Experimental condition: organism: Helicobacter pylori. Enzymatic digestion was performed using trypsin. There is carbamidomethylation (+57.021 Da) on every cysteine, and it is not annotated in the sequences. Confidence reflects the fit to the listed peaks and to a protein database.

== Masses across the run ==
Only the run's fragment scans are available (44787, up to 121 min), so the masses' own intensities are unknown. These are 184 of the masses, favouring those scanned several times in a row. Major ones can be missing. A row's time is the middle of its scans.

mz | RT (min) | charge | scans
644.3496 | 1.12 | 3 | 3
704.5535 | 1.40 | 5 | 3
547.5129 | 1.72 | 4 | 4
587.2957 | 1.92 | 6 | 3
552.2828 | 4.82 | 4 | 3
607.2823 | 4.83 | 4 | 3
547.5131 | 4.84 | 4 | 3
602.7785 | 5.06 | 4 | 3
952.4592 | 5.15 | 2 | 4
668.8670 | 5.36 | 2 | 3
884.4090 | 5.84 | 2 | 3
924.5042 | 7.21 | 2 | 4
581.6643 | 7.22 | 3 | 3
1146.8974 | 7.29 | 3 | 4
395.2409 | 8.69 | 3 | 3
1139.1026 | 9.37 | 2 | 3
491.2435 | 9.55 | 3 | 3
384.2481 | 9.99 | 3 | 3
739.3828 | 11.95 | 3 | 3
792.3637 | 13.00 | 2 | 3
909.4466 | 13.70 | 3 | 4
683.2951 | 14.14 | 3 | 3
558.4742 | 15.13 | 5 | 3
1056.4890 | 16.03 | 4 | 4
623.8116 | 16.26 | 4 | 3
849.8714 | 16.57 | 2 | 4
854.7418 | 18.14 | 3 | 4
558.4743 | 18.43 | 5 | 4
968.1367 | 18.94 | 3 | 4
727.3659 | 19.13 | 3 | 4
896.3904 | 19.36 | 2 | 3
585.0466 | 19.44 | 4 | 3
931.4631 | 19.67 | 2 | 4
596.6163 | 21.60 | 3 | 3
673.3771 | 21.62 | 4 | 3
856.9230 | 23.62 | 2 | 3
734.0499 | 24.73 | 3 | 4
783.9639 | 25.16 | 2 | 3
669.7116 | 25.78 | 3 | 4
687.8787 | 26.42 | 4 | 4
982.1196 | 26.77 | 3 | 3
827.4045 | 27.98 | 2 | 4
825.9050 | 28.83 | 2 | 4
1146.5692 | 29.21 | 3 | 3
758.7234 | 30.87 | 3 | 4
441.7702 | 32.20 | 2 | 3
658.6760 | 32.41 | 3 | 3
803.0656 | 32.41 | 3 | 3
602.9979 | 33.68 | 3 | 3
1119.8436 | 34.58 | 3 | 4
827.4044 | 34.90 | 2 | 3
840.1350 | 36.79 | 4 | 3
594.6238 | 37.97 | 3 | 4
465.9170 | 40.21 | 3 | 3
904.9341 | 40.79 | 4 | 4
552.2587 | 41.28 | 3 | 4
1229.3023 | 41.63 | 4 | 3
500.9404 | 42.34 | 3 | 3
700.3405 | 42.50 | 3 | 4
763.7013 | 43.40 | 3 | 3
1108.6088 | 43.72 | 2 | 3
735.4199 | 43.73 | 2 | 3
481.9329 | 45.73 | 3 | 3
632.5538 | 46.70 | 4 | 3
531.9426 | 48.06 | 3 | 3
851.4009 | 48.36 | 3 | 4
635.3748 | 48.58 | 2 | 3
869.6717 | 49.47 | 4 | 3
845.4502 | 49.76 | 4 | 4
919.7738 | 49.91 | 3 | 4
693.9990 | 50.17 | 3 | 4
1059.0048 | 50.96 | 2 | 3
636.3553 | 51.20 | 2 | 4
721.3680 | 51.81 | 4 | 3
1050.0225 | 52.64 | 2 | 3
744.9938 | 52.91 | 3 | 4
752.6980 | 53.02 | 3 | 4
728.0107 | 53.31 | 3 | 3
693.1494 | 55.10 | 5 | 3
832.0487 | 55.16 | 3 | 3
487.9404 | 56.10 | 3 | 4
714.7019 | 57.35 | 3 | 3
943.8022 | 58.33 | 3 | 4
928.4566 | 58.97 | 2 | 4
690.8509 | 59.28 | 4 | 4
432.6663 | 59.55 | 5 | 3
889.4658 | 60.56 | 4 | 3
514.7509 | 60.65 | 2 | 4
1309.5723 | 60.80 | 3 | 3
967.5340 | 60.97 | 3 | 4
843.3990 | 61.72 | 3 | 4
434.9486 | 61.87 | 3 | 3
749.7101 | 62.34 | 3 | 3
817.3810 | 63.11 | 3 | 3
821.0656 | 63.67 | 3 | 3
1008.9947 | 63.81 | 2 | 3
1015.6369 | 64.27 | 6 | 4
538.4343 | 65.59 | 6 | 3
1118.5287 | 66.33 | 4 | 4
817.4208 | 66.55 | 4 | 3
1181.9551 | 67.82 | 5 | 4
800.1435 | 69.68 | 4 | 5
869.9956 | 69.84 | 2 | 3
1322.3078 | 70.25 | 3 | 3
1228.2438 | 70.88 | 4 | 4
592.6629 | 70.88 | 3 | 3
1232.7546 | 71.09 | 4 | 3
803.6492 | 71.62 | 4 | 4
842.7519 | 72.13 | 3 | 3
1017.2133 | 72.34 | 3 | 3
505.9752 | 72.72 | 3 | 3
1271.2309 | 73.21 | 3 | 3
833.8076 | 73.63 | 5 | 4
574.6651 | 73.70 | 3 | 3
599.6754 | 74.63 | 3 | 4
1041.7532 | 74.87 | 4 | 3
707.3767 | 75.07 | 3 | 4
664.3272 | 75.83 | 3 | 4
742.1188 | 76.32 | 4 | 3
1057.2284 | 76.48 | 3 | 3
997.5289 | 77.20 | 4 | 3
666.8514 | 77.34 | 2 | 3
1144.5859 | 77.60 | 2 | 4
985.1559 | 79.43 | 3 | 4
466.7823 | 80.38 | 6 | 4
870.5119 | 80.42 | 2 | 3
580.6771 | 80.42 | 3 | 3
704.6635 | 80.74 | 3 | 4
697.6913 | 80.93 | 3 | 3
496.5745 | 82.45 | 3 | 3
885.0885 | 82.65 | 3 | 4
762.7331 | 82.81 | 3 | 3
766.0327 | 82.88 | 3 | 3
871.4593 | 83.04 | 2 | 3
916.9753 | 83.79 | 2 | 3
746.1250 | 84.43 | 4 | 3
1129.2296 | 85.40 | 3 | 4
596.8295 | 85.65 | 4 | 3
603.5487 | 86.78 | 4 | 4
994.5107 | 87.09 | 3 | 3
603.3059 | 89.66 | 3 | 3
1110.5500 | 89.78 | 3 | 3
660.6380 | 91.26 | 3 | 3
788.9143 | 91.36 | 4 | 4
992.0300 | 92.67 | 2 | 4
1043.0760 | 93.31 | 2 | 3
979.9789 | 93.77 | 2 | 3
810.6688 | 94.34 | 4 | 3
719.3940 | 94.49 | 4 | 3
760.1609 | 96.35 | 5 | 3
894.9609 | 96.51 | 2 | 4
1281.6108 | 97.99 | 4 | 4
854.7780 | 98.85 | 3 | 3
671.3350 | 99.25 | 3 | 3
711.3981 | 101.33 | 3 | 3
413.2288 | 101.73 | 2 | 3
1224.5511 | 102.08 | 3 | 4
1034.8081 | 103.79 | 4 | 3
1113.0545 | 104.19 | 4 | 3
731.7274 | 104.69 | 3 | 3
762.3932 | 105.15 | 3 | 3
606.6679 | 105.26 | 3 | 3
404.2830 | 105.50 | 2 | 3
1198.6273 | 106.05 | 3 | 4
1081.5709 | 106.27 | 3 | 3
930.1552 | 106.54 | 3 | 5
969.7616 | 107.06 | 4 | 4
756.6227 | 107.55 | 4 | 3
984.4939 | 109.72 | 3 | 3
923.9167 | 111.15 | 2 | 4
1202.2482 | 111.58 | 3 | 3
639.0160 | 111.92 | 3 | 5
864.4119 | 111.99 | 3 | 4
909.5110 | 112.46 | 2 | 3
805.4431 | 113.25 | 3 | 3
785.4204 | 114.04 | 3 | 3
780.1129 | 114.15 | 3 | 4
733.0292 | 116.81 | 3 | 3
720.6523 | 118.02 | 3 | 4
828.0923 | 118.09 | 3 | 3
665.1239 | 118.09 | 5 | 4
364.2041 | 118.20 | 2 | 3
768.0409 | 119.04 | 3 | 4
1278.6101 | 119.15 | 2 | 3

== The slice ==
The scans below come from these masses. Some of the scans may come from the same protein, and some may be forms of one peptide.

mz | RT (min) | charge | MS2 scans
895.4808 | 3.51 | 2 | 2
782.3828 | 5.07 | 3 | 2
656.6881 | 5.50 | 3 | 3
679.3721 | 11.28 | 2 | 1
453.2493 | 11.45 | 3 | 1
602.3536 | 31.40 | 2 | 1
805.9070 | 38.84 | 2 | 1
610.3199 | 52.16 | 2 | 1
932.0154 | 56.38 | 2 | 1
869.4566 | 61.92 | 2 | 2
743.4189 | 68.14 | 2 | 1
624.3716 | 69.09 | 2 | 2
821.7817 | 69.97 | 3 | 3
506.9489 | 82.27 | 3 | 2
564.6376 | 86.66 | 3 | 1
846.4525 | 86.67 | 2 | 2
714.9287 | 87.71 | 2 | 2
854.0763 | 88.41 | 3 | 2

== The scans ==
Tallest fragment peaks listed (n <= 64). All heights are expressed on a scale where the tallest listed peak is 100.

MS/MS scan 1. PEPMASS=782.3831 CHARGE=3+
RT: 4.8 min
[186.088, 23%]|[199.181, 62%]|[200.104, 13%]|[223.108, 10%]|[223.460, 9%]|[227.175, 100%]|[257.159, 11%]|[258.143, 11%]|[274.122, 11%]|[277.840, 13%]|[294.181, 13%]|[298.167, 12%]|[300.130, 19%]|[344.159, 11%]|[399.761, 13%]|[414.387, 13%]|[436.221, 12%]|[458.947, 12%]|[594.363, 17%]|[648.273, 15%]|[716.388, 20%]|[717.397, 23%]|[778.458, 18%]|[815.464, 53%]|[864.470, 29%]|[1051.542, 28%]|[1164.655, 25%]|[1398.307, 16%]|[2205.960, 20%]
Proposed sequence: ILICGNGGSASDAQHFAAELTGR [low]
Protein: Phosphoheptose isomerase (gmhA, A0AAW8XFZ1), if the peptide is right
Fragment assignments: y_7 (717.397), y_8 (864.470), b_2 (227.175), a_2 (199.181)

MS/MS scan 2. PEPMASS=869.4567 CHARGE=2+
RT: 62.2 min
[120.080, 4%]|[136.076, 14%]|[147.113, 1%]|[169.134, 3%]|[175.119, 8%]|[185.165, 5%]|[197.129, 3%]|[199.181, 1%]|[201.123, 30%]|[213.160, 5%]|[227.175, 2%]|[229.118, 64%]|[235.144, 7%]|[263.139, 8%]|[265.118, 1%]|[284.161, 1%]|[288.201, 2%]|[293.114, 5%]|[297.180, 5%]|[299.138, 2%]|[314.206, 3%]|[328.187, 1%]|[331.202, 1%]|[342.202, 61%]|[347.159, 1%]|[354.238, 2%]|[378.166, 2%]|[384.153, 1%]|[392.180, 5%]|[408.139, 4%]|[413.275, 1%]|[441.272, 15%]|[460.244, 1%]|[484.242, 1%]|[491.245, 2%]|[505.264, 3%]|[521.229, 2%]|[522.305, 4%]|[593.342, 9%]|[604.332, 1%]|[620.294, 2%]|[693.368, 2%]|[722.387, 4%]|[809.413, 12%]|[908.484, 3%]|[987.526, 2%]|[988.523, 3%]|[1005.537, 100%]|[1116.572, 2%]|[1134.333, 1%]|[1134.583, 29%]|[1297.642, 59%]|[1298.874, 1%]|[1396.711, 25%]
Proposed sequence: DLIVYEPVSEASFLR [very high]
Protein: YhcH/YjgK/YiaL family protein (RGC63_04500, A0AAW9KQ81)
Fragment assignments: y_1 (175.119), y_2 (288.201), y_4 (522.305), y_5 (593.342), y_6 (722.387), y_7 (809.413), y_8 (908.484), y_9 (1005.537), y_10 (1134.583), y_11 (1297.642), y_12 (1396.711), b_2 (229.118), b_3 (342.202), b_4 (441.272), b_5 (604.332), y_9-H2O (987.526), y_10-H2O (1116.572), a_2 (201.123), a_3 (314.206), a_4 (413.275), int PV-CO (169.134), int IV-CO (185.165), int PV (197.129), int LI-CO (199.181), int IV (213.160), int LI (227.175), int VY-CO (235.144), int VY (263.139), int YE-CO (265.118), int PVS (284.161), int YE (293.114), int VYE (392.180), int PVSEA (484.242), int IVYE (505.264), imm. F (120.080), imm. Y (136.076)

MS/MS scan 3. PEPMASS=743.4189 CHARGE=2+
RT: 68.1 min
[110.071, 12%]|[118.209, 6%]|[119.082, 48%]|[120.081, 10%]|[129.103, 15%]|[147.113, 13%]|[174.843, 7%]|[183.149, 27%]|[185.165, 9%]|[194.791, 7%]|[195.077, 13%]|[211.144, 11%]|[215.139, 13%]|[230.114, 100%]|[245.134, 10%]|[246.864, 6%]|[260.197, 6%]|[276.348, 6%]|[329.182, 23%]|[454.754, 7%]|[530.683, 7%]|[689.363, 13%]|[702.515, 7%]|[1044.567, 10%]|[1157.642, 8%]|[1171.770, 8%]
Proposed sequence: TQVLEILHEYLK [very high]
Protein: a variant or close relative of YhcH/YjgK/YiaL family protein (RGC63_04500, A0AAW9KQ81)
Fragment assignments: y_1 (147.113), y_2 (260.197), y_5 (689.363), y_8 (1044.567), y_9 (1157.642), b_2 (230.114), b_3 (329.182), y_1-H2O (129.103), imm. H (110.071)

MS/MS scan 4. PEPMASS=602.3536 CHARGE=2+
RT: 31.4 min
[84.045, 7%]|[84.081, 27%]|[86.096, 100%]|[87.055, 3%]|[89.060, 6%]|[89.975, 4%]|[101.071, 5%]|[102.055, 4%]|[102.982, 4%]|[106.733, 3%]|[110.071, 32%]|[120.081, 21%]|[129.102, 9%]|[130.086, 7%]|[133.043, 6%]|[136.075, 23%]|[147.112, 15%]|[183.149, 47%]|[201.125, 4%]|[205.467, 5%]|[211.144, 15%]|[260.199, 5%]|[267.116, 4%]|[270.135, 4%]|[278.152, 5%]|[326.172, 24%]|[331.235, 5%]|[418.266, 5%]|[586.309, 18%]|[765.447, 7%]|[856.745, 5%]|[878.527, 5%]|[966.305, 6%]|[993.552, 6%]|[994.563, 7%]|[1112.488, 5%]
Proposed sequence: PLDLYALSAIK [very high]
Protein: 1-deoxy-D-xylulose 5-phosphate reductoisomerase (dxr, A0AAE7PHT5)
Fragment assignments: y_1 (147.112), y_2 (260.199), y_3 (331.235), y_4 (418.266), y_7 (765.447), y_8 (878.527), y_9 (993.552), b_2 (211.144), b_3 (326.172), y_1-H2O (129.102), y_1-NH3 (130.086), a_2 (183.149), int LS (201.125), imm. K-NH3 (84.081), imm. L/I (86.096), imm. Y (136.075), y_9 iso1 (994.563)

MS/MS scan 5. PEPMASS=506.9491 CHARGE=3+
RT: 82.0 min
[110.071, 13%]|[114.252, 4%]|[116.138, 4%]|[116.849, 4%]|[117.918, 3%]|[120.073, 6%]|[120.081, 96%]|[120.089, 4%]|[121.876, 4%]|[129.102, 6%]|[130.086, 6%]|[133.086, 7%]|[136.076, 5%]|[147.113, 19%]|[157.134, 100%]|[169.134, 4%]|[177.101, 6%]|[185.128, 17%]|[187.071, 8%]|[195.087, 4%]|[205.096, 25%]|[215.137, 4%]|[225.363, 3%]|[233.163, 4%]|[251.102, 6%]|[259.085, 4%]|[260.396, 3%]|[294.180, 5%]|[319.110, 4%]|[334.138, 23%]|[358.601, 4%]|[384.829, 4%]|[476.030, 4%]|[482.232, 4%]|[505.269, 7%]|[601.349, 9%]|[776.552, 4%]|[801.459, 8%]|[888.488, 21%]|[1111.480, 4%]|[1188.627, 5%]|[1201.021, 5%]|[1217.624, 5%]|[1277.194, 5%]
Proposed sequence: AIFGELSSLGHLFK [high]
Protein: YhcH/YjgK/YiaL family protein (RGC63_04500, A0AAW9KQ81)
Fragment assignments: y_1 (147.113), y_2 (294.180), y_5 (601.349), y_7 (801.459), y_8 (888.488), b_2 (185.128), y_1-H2O (129.102), y_1-NH3 (130.086), a_2 (157.134), int FG-CO (177.101), int GE (187.071), int GH (195.087), int FG (205.096), int FGE (334.138), imm. H (110.071), imm. F (120.081)

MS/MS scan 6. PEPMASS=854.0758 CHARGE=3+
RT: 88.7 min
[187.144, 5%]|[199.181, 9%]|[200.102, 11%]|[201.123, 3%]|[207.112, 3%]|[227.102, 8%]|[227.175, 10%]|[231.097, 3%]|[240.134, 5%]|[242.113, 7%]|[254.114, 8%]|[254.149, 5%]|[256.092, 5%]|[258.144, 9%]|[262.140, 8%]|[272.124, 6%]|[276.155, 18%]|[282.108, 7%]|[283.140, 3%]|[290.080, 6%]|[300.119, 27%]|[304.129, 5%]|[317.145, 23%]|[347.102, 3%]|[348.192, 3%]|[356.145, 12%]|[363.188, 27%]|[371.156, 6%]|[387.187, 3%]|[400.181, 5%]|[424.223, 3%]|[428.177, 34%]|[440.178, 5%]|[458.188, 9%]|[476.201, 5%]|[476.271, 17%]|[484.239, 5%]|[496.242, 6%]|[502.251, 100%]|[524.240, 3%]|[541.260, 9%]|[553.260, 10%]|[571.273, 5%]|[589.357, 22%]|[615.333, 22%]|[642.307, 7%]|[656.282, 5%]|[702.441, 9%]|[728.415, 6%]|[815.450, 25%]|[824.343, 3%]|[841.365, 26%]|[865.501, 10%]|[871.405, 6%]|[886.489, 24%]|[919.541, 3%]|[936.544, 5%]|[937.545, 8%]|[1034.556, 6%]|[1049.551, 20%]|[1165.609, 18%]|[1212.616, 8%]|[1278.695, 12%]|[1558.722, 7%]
Proposed sequence: SATESIAQTLGCEYYASLLPEEK [high]
Protein: a variant or close relative of Cadmium, zinc and cobalt-transporting ATPase (cadA, Q9ZL53)
Fragment assignments: y_2 (276.155), y_4 (502.251), y_5 (615.333), y_6 (728.415), y_7 (815.450), y_8 (886.489), y_9 (1049.551), y_10 (1212.616), y_13 (1558.722), b_5 (476.201), y_2-H2O (258.144), y_3-H2O (387.187), y_4-H2O (484.239), b_3-H2O (242.113), b_4-H2O (371.156), b_5-H2O (458.188), b_6-H2O (571.273), b_7-H2O (642.307), int LL-CO (199.181), int AQ (200.102), int SI (201.123), int PE (227.102), int LL (227.175), int TE (231.097), int CE (290.080), int GCE (347.102), int PEE (356.145)

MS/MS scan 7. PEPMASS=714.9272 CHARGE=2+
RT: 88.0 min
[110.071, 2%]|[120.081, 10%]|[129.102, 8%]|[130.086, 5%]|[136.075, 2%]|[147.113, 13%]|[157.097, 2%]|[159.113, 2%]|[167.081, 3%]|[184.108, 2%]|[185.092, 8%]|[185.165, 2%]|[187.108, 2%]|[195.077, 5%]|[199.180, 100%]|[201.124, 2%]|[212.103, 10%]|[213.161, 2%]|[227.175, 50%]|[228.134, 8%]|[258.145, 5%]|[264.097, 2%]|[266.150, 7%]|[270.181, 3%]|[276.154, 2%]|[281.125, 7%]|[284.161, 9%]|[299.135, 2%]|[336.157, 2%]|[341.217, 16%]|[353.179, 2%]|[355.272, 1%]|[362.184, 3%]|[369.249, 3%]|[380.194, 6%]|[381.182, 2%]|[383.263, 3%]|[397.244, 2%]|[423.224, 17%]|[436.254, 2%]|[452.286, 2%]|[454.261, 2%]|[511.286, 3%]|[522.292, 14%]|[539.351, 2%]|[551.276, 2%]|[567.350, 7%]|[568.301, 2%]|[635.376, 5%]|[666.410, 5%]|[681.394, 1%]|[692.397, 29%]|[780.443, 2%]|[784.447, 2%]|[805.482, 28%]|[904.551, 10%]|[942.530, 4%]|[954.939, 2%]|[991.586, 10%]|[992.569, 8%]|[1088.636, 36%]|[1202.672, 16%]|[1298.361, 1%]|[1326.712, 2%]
Proposed sequence: LINPSVLGLVFEK [very high]
Protein: site-specific DNA-methyltransferase (adenine-specific) (RGC53_01915, A0AAW8XEM9)
Fragment assignments: y_1 (147.113), y_2 (276.154), y_3 (423.224), y_4 (522.292), y_5 (635.376), y_6 (692.397), y_7 (805.482), y_8 (904.551), y_9 (991.586), y_10 (1088.636), y_11 (1202.672), b_2 (227.175), b_3 (341.217), y_1-H2O (129.102), y_1-NH3 (130.086), y_2-H2O (258.145), a_2 (199.180), int PS-CO (157.097), int SV-CO (159.113), int PS-H2O (167.081), int NP-CO (184.108), int PS (185.092), int VL-CO (185.165), int SV (187.108), int NP (212.103), int VL (213.161), int IN (228.134), int PSV-H2O (266.150), int VLG (270.181), int NPS-H2O (281.125), int PSV (284.161), int NPS (299.135), int VLGL (383.263), int PSVL (397.244), int PSVLGL (567.350), imm. F (120.081)

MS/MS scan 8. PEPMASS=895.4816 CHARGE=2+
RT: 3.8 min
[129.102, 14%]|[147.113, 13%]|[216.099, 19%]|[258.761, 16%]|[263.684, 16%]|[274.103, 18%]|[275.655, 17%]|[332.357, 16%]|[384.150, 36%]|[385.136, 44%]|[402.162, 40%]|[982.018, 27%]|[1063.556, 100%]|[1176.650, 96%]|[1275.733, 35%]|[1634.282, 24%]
Proposed sequence: QSADIVITNDSLSSLVK [high]
Protein: Cadmium, zinc and cobalt-transporting ATPase (cadA, Q9ZL53)
Fragment assignments: y_1 (147.113), y_10 (1063.556), y_11 (1176.650), b_2 (216.099), b_4 (402.162), y_1-H2O (129.102), b_4-H2O (384.150), b_4-NH3 (385.136), int SAD (274.103)

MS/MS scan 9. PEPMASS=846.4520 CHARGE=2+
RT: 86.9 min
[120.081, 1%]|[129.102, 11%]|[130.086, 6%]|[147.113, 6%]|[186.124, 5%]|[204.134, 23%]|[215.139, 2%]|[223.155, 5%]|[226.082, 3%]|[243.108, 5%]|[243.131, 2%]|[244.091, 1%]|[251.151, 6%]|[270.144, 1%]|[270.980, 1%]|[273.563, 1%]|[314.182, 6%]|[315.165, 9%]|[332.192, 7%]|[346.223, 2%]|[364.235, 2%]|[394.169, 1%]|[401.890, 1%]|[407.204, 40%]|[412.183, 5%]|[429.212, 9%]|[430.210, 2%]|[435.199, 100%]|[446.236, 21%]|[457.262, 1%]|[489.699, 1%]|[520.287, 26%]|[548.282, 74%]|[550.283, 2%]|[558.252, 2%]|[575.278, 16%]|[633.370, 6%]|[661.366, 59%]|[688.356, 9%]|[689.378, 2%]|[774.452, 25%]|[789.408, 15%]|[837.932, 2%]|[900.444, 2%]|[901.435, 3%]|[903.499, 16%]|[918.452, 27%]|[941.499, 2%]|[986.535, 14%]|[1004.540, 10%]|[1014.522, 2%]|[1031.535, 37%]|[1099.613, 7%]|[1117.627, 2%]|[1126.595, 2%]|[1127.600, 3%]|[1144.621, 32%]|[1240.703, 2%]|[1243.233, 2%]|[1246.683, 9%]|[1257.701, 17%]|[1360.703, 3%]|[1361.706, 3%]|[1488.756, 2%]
Proposed sequence: [Gln->pyro-Glu]-QSVHLLIETLENQGK [very high]
Protein: Phosphoheptose isomerase (gmhA, A0AAW8XFZ1)
Fragment assignments: y_1 (147.113), y_2 (204.134), y_3 (332.192), y_4 (446.236), y_5 (575.278), y_6 (688.356), y_7 (789.408), y_8 (918.452), y_9 (1031.535), y_10 (1144.621), y_11 (1257.701), b_4 (435.199), b_5 (548.282), b_6 (661.366), b_7 (774.452), b_8 (903.499), b_9 (1004.540), b_10 (1117.627), b_12 (1360.703), b_13 (1488.756), y_1-H2O (129.102), y_1-NH3 (130.086), y_2-H2O (186.124), y_3-H2O (314.182), y_3-NH3 (315.165), y_4-NH3 (429.212), y_5-NH3 (558.252), y_8-H2O (900.444), y_10-NH3 (1127.600), y_12-NH3^2 (689.378), b_9-H2O (986.535), b_10-H2O (1099.613), a_3 (270.144), a_4 (407.204), a_5 (520.287), a_6 (633.370), parent-NH3^2 (837.932), int TL (215.139), int HL-CO (223.155), int EN-H2O (226.082), int NQ (243.108), int EN (244.091), int HL (251.151), int HLL (364.235), b_12 iso1 (1361.706)

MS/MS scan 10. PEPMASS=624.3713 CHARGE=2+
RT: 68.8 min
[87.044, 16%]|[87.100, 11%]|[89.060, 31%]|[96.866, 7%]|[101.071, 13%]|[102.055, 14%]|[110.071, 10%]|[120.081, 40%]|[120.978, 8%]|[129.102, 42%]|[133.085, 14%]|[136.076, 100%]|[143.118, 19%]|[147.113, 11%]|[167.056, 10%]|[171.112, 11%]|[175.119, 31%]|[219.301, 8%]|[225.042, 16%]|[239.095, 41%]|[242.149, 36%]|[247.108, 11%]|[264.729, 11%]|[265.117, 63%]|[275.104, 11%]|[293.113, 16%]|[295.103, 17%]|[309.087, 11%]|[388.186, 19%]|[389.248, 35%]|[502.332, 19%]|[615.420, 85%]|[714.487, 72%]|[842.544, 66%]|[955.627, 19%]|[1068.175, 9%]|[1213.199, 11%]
Proposed sequence: EYLQVLLTLR [very high]
Protein: a variant or close relative of site-specific DNA-methyltransferase (adenine-specific) (RGC53_01915, A0AAW8XEM9)
Fragment assignments: y_1 (175.119), y_3 (389.248), y_4 (502.332), y_5 (615.420), y_6 (714.487), y_7 (842.544), y_8 (955.627), b_2 (293.113), b_2-H2O (275.104), b_3-H2O (388.186), a_1 (102.055), a_2 (265.117), int LQ (242.149), imm. Q (101.071), imm. Y (136.076)

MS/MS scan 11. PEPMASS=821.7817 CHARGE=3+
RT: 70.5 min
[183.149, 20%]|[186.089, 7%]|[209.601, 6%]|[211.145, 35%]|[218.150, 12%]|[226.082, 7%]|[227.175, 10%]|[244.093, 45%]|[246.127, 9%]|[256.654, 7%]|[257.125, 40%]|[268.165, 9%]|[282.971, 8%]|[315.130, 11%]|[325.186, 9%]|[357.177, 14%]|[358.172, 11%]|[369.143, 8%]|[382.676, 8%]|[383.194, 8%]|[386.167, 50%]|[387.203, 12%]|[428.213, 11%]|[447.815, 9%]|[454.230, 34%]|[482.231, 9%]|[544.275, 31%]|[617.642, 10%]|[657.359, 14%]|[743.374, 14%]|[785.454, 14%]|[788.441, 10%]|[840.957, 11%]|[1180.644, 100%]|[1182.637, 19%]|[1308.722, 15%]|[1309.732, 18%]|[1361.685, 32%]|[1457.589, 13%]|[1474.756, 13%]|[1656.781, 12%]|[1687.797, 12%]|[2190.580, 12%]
Proposed sequence: AANELPLGFELKPNLIGAYAYAK [high]
Protein: Phosphopentomutase (deoB, A0AB36S379)
Fragment assignments: y_2 (218.150), y_7 (743.374), y_11 (1180.644), y_12 (1308.722), b_3 (257.125), b_4 (386.167), y_15-NH3^2 (840.957), b_4-NH3 (369.143), b_5-NH3 (482.231), a_4 (358.172), int PLG (268.165), int ANE (315.130), int PNL (325.186), int NEL (357.177), int ANEL (428.213), int NELP (454.230), int PLGFE (544.275), int PLGFEL (657.359), y_12 iso1 (1309.732)

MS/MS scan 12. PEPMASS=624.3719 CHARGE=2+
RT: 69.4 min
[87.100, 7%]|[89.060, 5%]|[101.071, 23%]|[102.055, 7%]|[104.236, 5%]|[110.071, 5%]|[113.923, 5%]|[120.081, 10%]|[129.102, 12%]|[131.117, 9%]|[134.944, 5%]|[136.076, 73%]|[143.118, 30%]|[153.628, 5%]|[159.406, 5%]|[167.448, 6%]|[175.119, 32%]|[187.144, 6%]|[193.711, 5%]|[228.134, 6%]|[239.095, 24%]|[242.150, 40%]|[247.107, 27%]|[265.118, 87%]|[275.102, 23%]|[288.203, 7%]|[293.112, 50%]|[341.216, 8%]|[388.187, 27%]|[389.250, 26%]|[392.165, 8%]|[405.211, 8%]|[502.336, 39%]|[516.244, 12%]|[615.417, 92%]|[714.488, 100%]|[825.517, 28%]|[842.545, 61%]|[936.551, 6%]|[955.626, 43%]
Same precursor as scan 10. Recurring here: that scan's b_2, y_1, y_3, y_4, y_5, y_6, y_7 and y_8.
Proposed sequence: EYLQVLLTLR [very high]
Protein: a variant or close relative of site-specific DNA-methyltransferase (adenine-specific) (RGC53_01915, A0AAW8XEM9)
Fragment assignments: y_1 (175.119), y_2 (288.203), y_3 (389.250), y_4 (502.336), y_5 (615.417), y_6 (714.488), y_7 (842.545), y_8 (955.626), b_2 (293.112), y_7-NH3 (825.517), b_2-H2O (275.102), b_3-H2O (388.187), b_4-H2O (516.244), a_1 (102.055), a_2 (265.118), int QV (228.134), int LQ (242.150), int LQV (341.216), int YLQ (405.211), imm. Q (101.071), imm. Y (136.076)

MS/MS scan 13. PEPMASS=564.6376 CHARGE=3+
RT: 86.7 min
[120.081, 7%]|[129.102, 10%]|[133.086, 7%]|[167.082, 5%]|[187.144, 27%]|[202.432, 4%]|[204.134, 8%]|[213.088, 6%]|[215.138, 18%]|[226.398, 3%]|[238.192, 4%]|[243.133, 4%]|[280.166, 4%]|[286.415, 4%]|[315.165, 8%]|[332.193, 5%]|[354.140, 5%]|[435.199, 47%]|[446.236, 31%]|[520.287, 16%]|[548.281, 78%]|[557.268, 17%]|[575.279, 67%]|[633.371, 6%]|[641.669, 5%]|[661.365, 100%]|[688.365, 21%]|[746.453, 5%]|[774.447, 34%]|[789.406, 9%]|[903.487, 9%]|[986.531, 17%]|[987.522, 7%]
The same neutral mass as scan 9, in a different charge state and at about the same time. The peaks in common include scan 9's b_7, b_8, y_2, y_3, y_4, y_5, y_6 and y_7.
Proposed sequence: [Gln->pyro-Glu]-QSVHLLIETLENQGK [very high]
Protein: Phosphoheptose isomerase (gmhA, A0AAW8XFZ1)
Fragment assignments: y_2 (204.134), y_3 (332.193), y_4 (446.236), y_5 (575.279), y_6 (688.365), y_7 (789.406), b_4 (435.199), b_5 (548.281), b_6 (661.365), b_7 (774.447), b_8 (903.487), y_1-H2O (129.102), y_3-NH3 (315.165), y_5-H2O (557.268), b_9-H2O (986.531), b_9-NH3 (987.522), a_5 (520.287), a_6 (633.371), a_7 (746.453), int TL-CO (187.144), int TL (215.138), int IE (243.133)

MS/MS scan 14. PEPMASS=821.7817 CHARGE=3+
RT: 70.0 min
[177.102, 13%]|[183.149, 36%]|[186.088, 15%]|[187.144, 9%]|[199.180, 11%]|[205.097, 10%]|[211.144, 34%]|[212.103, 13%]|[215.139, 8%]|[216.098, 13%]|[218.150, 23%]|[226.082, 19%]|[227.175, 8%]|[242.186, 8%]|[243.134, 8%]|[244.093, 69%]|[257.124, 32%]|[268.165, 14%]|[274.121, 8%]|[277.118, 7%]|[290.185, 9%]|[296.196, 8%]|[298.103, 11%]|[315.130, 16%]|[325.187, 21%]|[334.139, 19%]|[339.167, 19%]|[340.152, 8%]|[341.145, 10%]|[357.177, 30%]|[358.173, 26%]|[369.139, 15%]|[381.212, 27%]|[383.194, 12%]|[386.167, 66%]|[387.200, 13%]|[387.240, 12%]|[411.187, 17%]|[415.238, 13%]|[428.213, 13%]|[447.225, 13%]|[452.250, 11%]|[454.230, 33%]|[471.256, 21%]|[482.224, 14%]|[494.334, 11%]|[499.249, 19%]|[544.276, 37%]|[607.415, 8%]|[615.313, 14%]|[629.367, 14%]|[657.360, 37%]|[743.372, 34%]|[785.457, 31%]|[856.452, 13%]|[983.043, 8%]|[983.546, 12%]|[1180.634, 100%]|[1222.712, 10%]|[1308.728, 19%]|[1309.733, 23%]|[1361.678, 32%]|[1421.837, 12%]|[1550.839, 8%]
The same precursor as scan 11. Shared peaks include that scan's b_3, b_4, y_2, y_7, y_11 and y_12.
Proposed sequence: AANELPLGFELKPNLIGAYAYAK [very high]
Protein: Phosphopentomutase (deoB, A0AB36S379)
Fragment assignments: y_2 (218.150), y_3 (381.212), y_4 (452.250), y_5 (615.313), y_7 (743.372), y_8 (856.452), y_11 (1180.634), y_12 (1308.728), y_14 (1550.839), y_18^2 (983.043), b_3 (257.124), b_4 (386.167), b_5 (499.249), b_4-NH3 (369.139), b_5-NH3 (482.224), a_4 (358.173), a_5 (471.256), int PLG (268.165), int ANE (315.130), int PNL (325.187), int GFE (334.139), int NEL-H2O (339.167), int NEL (357.177), int ANEL (428.213), int LGFE (447.225), int NELP (454.230), int PLGFE (544.276), int PLGFEL (657.360), y_18^2 iso1 (983.546), y_12 iso1 (1309.733)

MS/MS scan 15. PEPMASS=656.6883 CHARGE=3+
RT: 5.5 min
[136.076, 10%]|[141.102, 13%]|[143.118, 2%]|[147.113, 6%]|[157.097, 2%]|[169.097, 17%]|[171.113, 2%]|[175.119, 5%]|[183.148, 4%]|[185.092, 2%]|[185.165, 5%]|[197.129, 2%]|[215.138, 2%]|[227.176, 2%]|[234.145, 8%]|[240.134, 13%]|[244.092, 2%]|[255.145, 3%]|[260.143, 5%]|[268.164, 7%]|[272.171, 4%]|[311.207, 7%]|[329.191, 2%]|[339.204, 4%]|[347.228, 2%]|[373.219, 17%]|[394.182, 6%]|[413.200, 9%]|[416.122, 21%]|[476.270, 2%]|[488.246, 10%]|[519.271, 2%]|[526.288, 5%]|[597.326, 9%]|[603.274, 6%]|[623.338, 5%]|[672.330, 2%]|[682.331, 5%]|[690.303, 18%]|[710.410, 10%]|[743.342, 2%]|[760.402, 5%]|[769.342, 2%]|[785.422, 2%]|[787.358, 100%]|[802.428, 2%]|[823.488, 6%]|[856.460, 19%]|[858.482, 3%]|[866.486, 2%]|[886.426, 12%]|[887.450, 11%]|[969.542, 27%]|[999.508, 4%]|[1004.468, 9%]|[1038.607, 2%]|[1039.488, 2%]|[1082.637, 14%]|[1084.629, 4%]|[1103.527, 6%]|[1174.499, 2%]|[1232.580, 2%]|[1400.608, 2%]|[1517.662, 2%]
Proposed sequence: MKPLSDIALIVPSDDTPR [very high]
Protein: a variant or close relative of Phosphoheptose isomerase (gmhA, A0AAW8XFZ1)
Fragment assignments: y_1 (175.119), y_2 (272.171), y_3 (373.219), y_4 (488.246), y_5 (603.274), y_6 (690.303), y_7 (787.358), y_7^2 (394.182), y_8 (886.426), y_9 (999.508), b_2 (260.143), b_7 (785.422), b_8 (856.460), b_9 (969.542), b_10 (1082.637), y_2-NH3 (255.145), y_7-H2O (769.342), b_9-H2O^2 (476.270), int PS-CO (157.097), int PS (185.092), int VP (197.129), int LI (227.176), int PLSD (413.200), int PLSDI (526.288), int PLSDIA (597.326)

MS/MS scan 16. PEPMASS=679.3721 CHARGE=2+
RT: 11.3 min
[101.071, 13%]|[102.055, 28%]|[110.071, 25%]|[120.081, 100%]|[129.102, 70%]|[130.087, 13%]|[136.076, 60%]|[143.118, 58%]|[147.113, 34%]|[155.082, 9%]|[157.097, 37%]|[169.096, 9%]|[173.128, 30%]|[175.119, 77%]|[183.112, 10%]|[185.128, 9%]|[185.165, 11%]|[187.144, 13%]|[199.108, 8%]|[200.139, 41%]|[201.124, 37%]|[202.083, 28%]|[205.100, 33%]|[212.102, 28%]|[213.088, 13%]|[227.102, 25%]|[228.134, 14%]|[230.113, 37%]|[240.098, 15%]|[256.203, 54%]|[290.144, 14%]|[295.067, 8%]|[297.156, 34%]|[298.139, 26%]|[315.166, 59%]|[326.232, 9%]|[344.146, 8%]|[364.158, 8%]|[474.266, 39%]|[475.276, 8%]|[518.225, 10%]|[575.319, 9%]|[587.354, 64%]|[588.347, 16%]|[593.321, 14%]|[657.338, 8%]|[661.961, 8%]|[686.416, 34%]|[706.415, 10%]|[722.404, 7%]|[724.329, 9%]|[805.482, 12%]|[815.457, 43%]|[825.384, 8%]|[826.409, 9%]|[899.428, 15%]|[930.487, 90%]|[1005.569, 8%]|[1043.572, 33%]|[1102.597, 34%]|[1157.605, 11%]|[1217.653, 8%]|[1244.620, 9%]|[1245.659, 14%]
Proposed sequence: LSNLDEVLALDR [very high]
Protein: 1-deoxy-D-xylulose 5-phosphate reductoisomerase (dxr, A0AAE7PHT5)
Fragment assignments: y_1 (175.119), y_2 (290.144), y_4 (474.266), y_5 (587.354), y_6 (686.416), y_7 (815.457), y_8 (930.487), y_9 (1043.572), y_10 (1157.605), b_2 (201.124), b_3 (315.166), b_2-H2O (183.112), b_3-H2O (297.156), b_3-NH3 (298.139), a_2 (173.128), int DEV (344.146), imm. E (102.055)

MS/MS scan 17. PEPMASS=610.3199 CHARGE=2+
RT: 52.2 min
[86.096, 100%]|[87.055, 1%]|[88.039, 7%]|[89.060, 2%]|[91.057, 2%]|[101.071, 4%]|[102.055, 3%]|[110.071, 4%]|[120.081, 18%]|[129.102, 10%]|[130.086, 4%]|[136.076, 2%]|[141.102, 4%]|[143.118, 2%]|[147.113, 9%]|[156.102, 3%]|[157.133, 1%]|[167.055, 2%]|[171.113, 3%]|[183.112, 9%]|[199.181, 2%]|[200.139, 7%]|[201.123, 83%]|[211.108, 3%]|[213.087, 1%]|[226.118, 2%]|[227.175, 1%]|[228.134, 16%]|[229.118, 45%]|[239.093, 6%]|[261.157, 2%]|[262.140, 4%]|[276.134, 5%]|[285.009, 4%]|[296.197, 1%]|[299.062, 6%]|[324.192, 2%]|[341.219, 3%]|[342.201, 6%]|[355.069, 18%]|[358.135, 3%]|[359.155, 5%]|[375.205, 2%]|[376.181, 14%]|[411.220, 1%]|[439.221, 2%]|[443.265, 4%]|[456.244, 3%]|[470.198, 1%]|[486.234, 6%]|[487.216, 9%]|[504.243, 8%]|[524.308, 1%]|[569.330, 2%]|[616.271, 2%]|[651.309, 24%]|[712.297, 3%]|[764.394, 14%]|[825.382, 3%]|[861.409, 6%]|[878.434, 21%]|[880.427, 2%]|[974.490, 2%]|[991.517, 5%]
Proposed sequence: DLLNLFQNDK [very high]
Protein: site-specific DNA-methyltransferase (adenine-specific) (RGC53_01915, A0AAW8XEM9)
Fragment assignments: y_1 (147.113), y_2 (262.140), y_3 (376.181), y_4 (504.243), y_5 (651.309), y_6 (764.394), y_7 (878.434), y_8 (991.517), b_2 (229.118), b_3 (342.201), b_4 (456.244), b_5 (569.330), y_1-H2O (129.102), y_1-NH3 (130.086), y_3-NH3 (359.155), y_4-H2O (486.234), y_4-NH3 (487.216), y_7-NH3 (861.409), y_8-NH3 (974.490), b_2-H2O (211.108), b_3-H2O (324.192), b_4-NH3 (439.221), a_1 (88.039), a_2 (201.123), int LL-CO (199.181), int LN-CO (200.139), int LL (227.175), int LN (228.134), int LF (261.157), int FQ (276.134), int LLN (341.219), int QND (358.135), int NLF (375.205), imm. L/I (86.096), imm. N (87.055), imm. Q (101.071), imm. F (120.081)

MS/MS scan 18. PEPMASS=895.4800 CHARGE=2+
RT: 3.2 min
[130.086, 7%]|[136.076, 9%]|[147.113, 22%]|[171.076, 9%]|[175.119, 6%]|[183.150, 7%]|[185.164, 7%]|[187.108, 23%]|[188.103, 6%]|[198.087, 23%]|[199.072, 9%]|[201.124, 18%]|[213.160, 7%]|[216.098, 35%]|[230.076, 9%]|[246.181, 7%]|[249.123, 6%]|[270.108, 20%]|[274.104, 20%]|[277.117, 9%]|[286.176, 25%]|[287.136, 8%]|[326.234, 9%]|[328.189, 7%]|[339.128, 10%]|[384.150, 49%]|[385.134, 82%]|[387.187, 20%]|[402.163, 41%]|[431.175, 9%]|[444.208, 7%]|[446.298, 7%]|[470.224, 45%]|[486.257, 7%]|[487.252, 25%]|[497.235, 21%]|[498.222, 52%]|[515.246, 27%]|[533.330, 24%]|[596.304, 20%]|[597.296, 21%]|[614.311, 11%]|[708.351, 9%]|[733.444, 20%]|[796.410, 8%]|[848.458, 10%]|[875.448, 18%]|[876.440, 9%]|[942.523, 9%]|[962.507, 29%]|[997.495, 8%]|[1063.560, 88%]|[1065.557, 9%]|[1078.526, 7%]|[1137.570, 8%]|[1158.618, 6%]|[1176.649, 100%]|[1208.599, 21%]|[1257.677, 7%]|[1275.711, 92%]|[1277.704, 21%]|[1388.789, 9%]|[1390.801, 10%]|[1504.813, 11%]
The same precursor as scan 8. The peaks in common include that scan's b_2, b_4, y_1, y_10 and y_11.
Proposed sequence: QSADIVITNDSLSSLVK [very high]
Protein: Cadmium, zinc and cobalt-transporting ATPase (cadA, Q9ZL53)
Fragment assignments: y_1 (147.113), y_2 (246.181), y_4 (446.298), y_5 (533.330), y_7 (733.444), y_8 (848.458), y_9 (962.507), y_10 (1063.560), y_11 (1176.649), y_12 (1275.711), y_13 (1388.789), b_2 (216.098), b_3 (287.136), b_4 (402.163), b_5 (515.246), b_6 (614.311), y_1-NH3 (130.086), y_11-H2O (1158.618), b_2-H2O (198.087), b_2-NH3 (199.072), b_3-NH3 (270.108), b_4-H2O (384.150), b_4-NH3 (385.134), b_5-H2O (497.235), b_5-NH3 (498.222), b_6-H2O (596.304), b_6-NH3 (597.296), a_2 (188.103), a_5 (487.252), int IV-CO (185.164), int SL (201.124), int IV (213.160), int ND (230.076), int SAD (274.104), int DIV (328.189), int SADI (387.187), int ITND (444.208)

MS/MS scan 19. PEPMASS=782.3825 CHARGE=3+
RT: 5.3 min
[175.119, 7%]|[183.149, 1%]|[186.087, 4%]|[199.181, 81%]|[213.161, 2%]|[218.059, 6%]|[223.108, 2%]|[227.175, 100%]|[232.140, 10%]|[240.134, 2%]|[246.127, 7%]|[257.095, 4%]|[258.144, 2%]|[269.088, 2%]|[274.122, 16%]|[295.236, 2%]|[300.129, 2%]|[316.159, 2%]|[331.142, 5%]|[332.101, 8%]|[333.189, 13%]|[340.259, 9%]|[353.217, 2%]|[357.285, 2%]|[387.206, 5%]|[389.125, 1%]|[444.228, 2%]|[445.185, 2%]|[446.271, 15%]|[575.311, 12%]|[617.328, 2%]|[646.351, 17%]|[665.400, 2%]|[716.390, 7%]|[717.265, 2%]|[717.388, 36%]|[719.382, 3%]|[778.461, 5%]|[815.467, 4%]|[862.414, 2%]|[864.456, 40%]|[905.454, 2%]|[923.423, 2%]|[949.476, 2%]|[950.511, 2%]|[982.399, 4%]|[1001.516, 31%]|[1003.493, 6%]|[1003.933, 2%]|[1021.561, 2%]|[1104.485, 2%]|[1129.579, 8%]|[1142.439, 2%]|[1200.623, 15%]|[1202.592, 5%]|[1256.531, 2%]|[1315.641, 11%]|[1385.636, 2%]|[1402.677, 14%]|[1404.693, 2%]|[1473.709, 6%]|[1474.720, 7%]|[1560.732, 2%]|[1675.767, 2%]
Proposed sequence: ILICGNGGSASDAQHFAAELTGR [very high]
Protein: Phosphoheptose isomerase (gmhA, A0AAW8XFZ1)
Fragment assignments: y_1 (175.119), y_2 (232.140), y_3 (333.189), y_4 (446.271), y_5 (575.311), y_6 (646.351), y_7 (717.388), y_8 (864.456), y_9 (1001.516), y_10 (1129.579), y_12 (1315.641), y_13 (1402.677), y_14 (1473.709), y_15 (1560.732), y_19^2 (923.423), b_2 (227.175), b_3 (340.259), y_3-NH3 (316.159), y_13-NH3 (1385.636), a_2 (199.181), int CG (218.059), int IC-CO (246.127), int IC (274.122), int ICG (331.142), int CGN (332.101), int LIC (387.206), int CGNG (389.125), int LICG (444.228), int ICGN (445.185), y_14 iso1 (1474.720)

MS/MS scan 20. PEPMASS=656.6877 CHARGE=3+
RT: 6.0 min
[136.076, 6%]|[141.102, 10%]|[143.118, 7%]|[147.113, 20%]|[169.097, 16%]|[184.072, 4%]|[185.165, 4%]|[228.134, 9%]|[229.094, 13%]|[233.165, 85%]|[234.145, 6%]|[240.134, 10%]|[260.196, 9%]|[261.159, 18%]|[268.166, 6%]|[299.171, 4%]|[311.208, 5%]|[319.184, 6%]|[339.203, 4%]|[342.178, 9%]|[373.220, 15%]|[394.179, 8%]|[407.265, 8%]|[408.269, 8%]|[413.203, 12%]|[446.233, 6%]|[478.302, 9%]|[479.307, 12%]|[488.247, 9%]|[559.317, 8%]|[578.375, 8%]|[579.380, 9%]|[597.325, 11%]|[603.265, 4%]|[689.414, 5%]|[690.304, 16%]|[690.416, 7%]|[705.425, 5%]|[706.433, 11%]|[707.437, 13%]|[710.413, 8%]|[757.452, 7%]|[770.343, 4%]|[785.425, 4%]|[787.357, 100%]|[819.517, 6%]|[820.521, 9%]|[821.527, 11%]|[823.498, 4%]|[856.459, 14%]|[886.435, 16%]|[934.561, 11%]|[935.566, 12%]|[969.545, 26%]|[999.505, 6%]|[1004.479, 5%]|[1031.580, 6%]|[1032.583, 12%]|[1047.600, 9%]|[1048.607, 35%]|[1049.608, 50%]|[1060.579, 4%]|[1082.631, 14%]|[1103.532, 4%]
The same precursor as scan 15. The peaks in common include that scan's y_3, y_4, y_5, y_6, y_7, y_7^2, y_8 and y_9.
Proposed sequence: MKPLSDIALIVPSDDTPR [very high]
Protein: a variant or close relative of Phosphoheptose isomerase (gmhA, A0AAW8XFZ1)
Fragment assignments: y_3 (373.220), y_4 (488.247), y_5 (603.265), y_6 (690.304), y_7 (787.357), y_7^2 (394.179), y_8 (886.435), y_9 (999.505), b_7 (785.425), b_8 (856.459), b_9 (969.545), b_10 (1082.631), y_7-NH3 (770.343), int PLSD (413.203), int PLSDIA (597.325)

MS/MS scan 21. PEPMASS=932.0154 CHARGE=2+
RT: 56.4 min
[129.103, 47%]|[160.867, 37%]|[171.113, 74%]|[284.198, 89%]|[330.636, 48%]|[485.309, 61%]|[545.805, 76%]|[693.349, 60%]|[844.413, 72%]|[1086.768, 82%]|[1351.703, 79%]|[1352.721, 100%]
Proposed sequence: VAILDPNDLNALEPLGAK [low]
Protein: a variant or close relative of 1-deoxy-D-xylulose 5-phosphate reductoisomerase (dxr, A0AAE7PHT5), if the peptide is right
Fragment assignments: y_5 (485.309), y_13 (1351.703), b_2 (171.113), b_3 (284.198), y_1-H2O (129.103)

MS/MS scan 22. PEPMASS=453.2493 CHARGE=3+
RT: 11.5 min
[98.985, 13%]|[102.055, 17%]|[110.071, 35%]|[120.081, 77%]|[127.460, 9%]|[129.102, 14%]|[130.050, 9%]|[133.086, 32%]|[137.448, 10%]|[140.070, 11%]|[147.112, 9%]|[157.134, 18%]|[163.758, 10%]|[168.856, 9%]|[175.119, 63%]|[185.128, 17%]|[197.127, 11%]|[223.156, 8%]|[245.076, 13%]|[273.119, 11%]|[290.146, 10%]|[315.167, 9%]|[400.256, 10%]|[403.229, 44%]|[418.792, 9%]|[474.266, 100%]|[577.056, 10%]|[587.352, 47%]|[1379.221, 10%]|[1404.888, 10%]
Same neutral mass as scan 16, in a different charge state and at about the same time. Shared peaks include that scan's b_3, y_1, y_2, y_4 and y_5.
Proposed sequence: LSNLDEVLALDR [very high]
Protein: 1-deoxy-D-xylulose 5-phosphate reductoisomerase (dxr, A0AAE7PHT5)
Fragment assignments: y_1 (175.119), y_2 (290.146), y_3 (403.229), y_4 (474.266), y_5 (587.352), b_3 (315.167), y_2-NH3 (273.119), int LA-CO (157.134), int LA (185.128), int DE (245.076), imm. E (102.055)

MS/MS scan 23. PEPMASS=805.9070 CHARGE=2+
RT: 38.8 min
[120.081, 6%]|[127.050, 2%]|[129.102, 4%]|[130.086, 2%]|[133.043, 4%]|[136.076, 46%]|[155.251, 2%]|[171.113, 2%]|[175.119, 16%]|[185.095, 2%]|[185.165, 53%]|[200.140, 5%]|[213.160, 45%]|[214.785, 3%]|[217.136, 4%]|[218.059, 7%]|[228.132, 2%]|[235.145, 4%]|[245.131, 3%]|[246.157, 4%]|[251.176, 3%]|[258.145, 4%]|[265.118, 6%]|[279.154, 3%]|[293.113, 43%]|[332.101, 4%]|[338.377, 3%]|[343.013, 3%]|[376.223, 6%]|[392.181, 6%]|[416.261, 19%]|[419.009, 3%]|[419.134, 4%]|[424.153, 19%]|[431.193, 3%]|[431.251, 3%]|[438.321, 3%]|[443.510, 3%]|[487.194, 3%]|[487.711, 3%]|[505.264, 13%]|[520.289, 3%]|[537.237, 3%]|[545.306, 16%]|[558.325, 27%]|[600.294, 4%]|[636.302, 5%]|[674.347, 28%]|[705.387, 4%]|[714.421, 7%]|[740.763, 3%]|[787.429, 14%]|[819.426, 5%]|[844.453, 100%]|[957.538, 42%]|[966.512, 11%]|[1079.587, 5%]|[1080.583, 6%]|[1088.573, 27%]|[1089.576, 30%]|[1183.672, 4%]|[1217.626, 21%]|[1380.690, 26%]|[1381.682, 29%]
Proposed sequence: CGNSLIFNFPLNSK [moderate]
Protein: a variant or close relative of site-specific DNA-methyltransferase (adenine-specific) (RGC53_01915, A0AAW8XEM9), if the peptide is right
Fragment assignments: y_5 (558.325), y_6 (705.387), y_7 (819.426), y_8 (966.512), y_9 (1079.587), b_2 (218.059), b_3 (332.101), b_4 (419.134), y_1-H2O (129.102), y_1-NH3 (130.086), a_1 (133.043), imm. F (120.081), y_9 iso1 (1080.583)

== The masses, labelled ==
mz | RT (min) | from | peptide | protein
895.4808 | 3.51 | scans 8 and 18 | QSADIVITNDSLSSLVK | cadA
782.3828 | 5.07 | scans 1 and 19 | ILICGNGGSASDAQHFAAELTGR | gmhA
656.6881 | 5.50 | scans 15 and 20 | MKPLSDIALIVPSDDTPR | a variant or close relative of gmhA
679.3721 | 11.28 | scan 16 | LSNLDEVLALDR | dxr
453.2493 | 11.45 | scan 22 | LSNLDEVLALDR | dxr
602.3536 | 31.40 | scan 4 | PLDLYALSAIK | dxr
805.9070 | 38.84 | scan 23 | CGNSLIFNFPLNSK (uncertain) | a variant or close relative of site-specific DNA-methyltransferase (adenine-specific) (A0AAW8XEM9), if the peptide is right
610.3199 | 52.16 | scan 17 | DLLNLFQNDK | site-specific DNA-methyltransferase (adenine-specific) (A0AAW8XEM9)
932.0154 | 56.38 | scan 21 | VAILDPNDLNALEPLGAK (uncertain) | a variant or close relative of dxr, if the peptide is right
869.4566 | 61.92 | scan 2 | DLIVYEPVSEASFLR | YhcH/YjgK/YiaL family protein (A0AAW9KQ81)
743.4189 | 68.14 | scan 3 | TQVLEILHEYLK | a variant or close relative of YhcH/YjgK/YiaL family protein (A0AAW9KQ81)
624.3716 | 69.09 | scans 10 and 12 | EYLQVLLTLR | a variant or close relative of site-specific DNA-methyltransferase (adenine-specific) (A0AAW8XEM9)
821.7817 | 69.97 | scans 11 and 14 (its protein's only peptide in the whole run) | AANELPLGFELKPNLIGAYAYAK | deoB (rests on one peptide)
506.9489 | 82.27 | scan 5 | AIFGELSSLGHLFK | YhcH/YjgK/YiaL family protein (A0AAW9KQ81)
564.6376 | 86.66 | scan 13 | [Gln->pyro-Glu]-QSVHLLIETLENQGK | gmhA
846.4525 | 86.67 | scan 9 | [Gln->pyro-Glu]-QSVHLLIETLENQGK | gmhA
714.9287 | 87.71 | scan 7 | LINPSVLGLVFEK | site-specific DNA-methyltransferase (adenine-specific) (A0AAW8XEM9)
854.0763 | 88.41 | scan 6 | SATESIAQTLGCEYYASLLPEEK | a variant or close relative of cadA

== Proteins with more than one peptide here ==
- Scans 2, 3 and 5: 3 peptides of YhcH/YjgK/YiaL family protein (RGC63_04500, A0AAW9KQ81) or of its close relatives.
- Scans 4, 16 and 22: 2 peptides of 1-deoxy-D-xylulose 5-phosphate reductoisomerase (dxr, A0AAE7PHT5). These scans cover residues 268-278 and 345-356 of its 368 residues. Scan 21 may belong here too.
- Scans 6, 8 and 18: 2 peptides of Cadmium, zinc and cobalt-transporting ATPase (cadA, Q9ZL53) or of its close relatives.
- Scans 7, 10, 12 and 17: 3 peptides of site-specific DNA-methyltransferase (adenine-specific) (RGC53_01915, A0AAW8XEM9) or of its close relatives. Scan 23 may belong here too.
- Scans 9, 13, 15, 19 and 20: 3 peptides of Phosphoheptose isomerase (gmhA, A0AAW8XFZ1) or of its close relatives. Scan 1 may belong here too.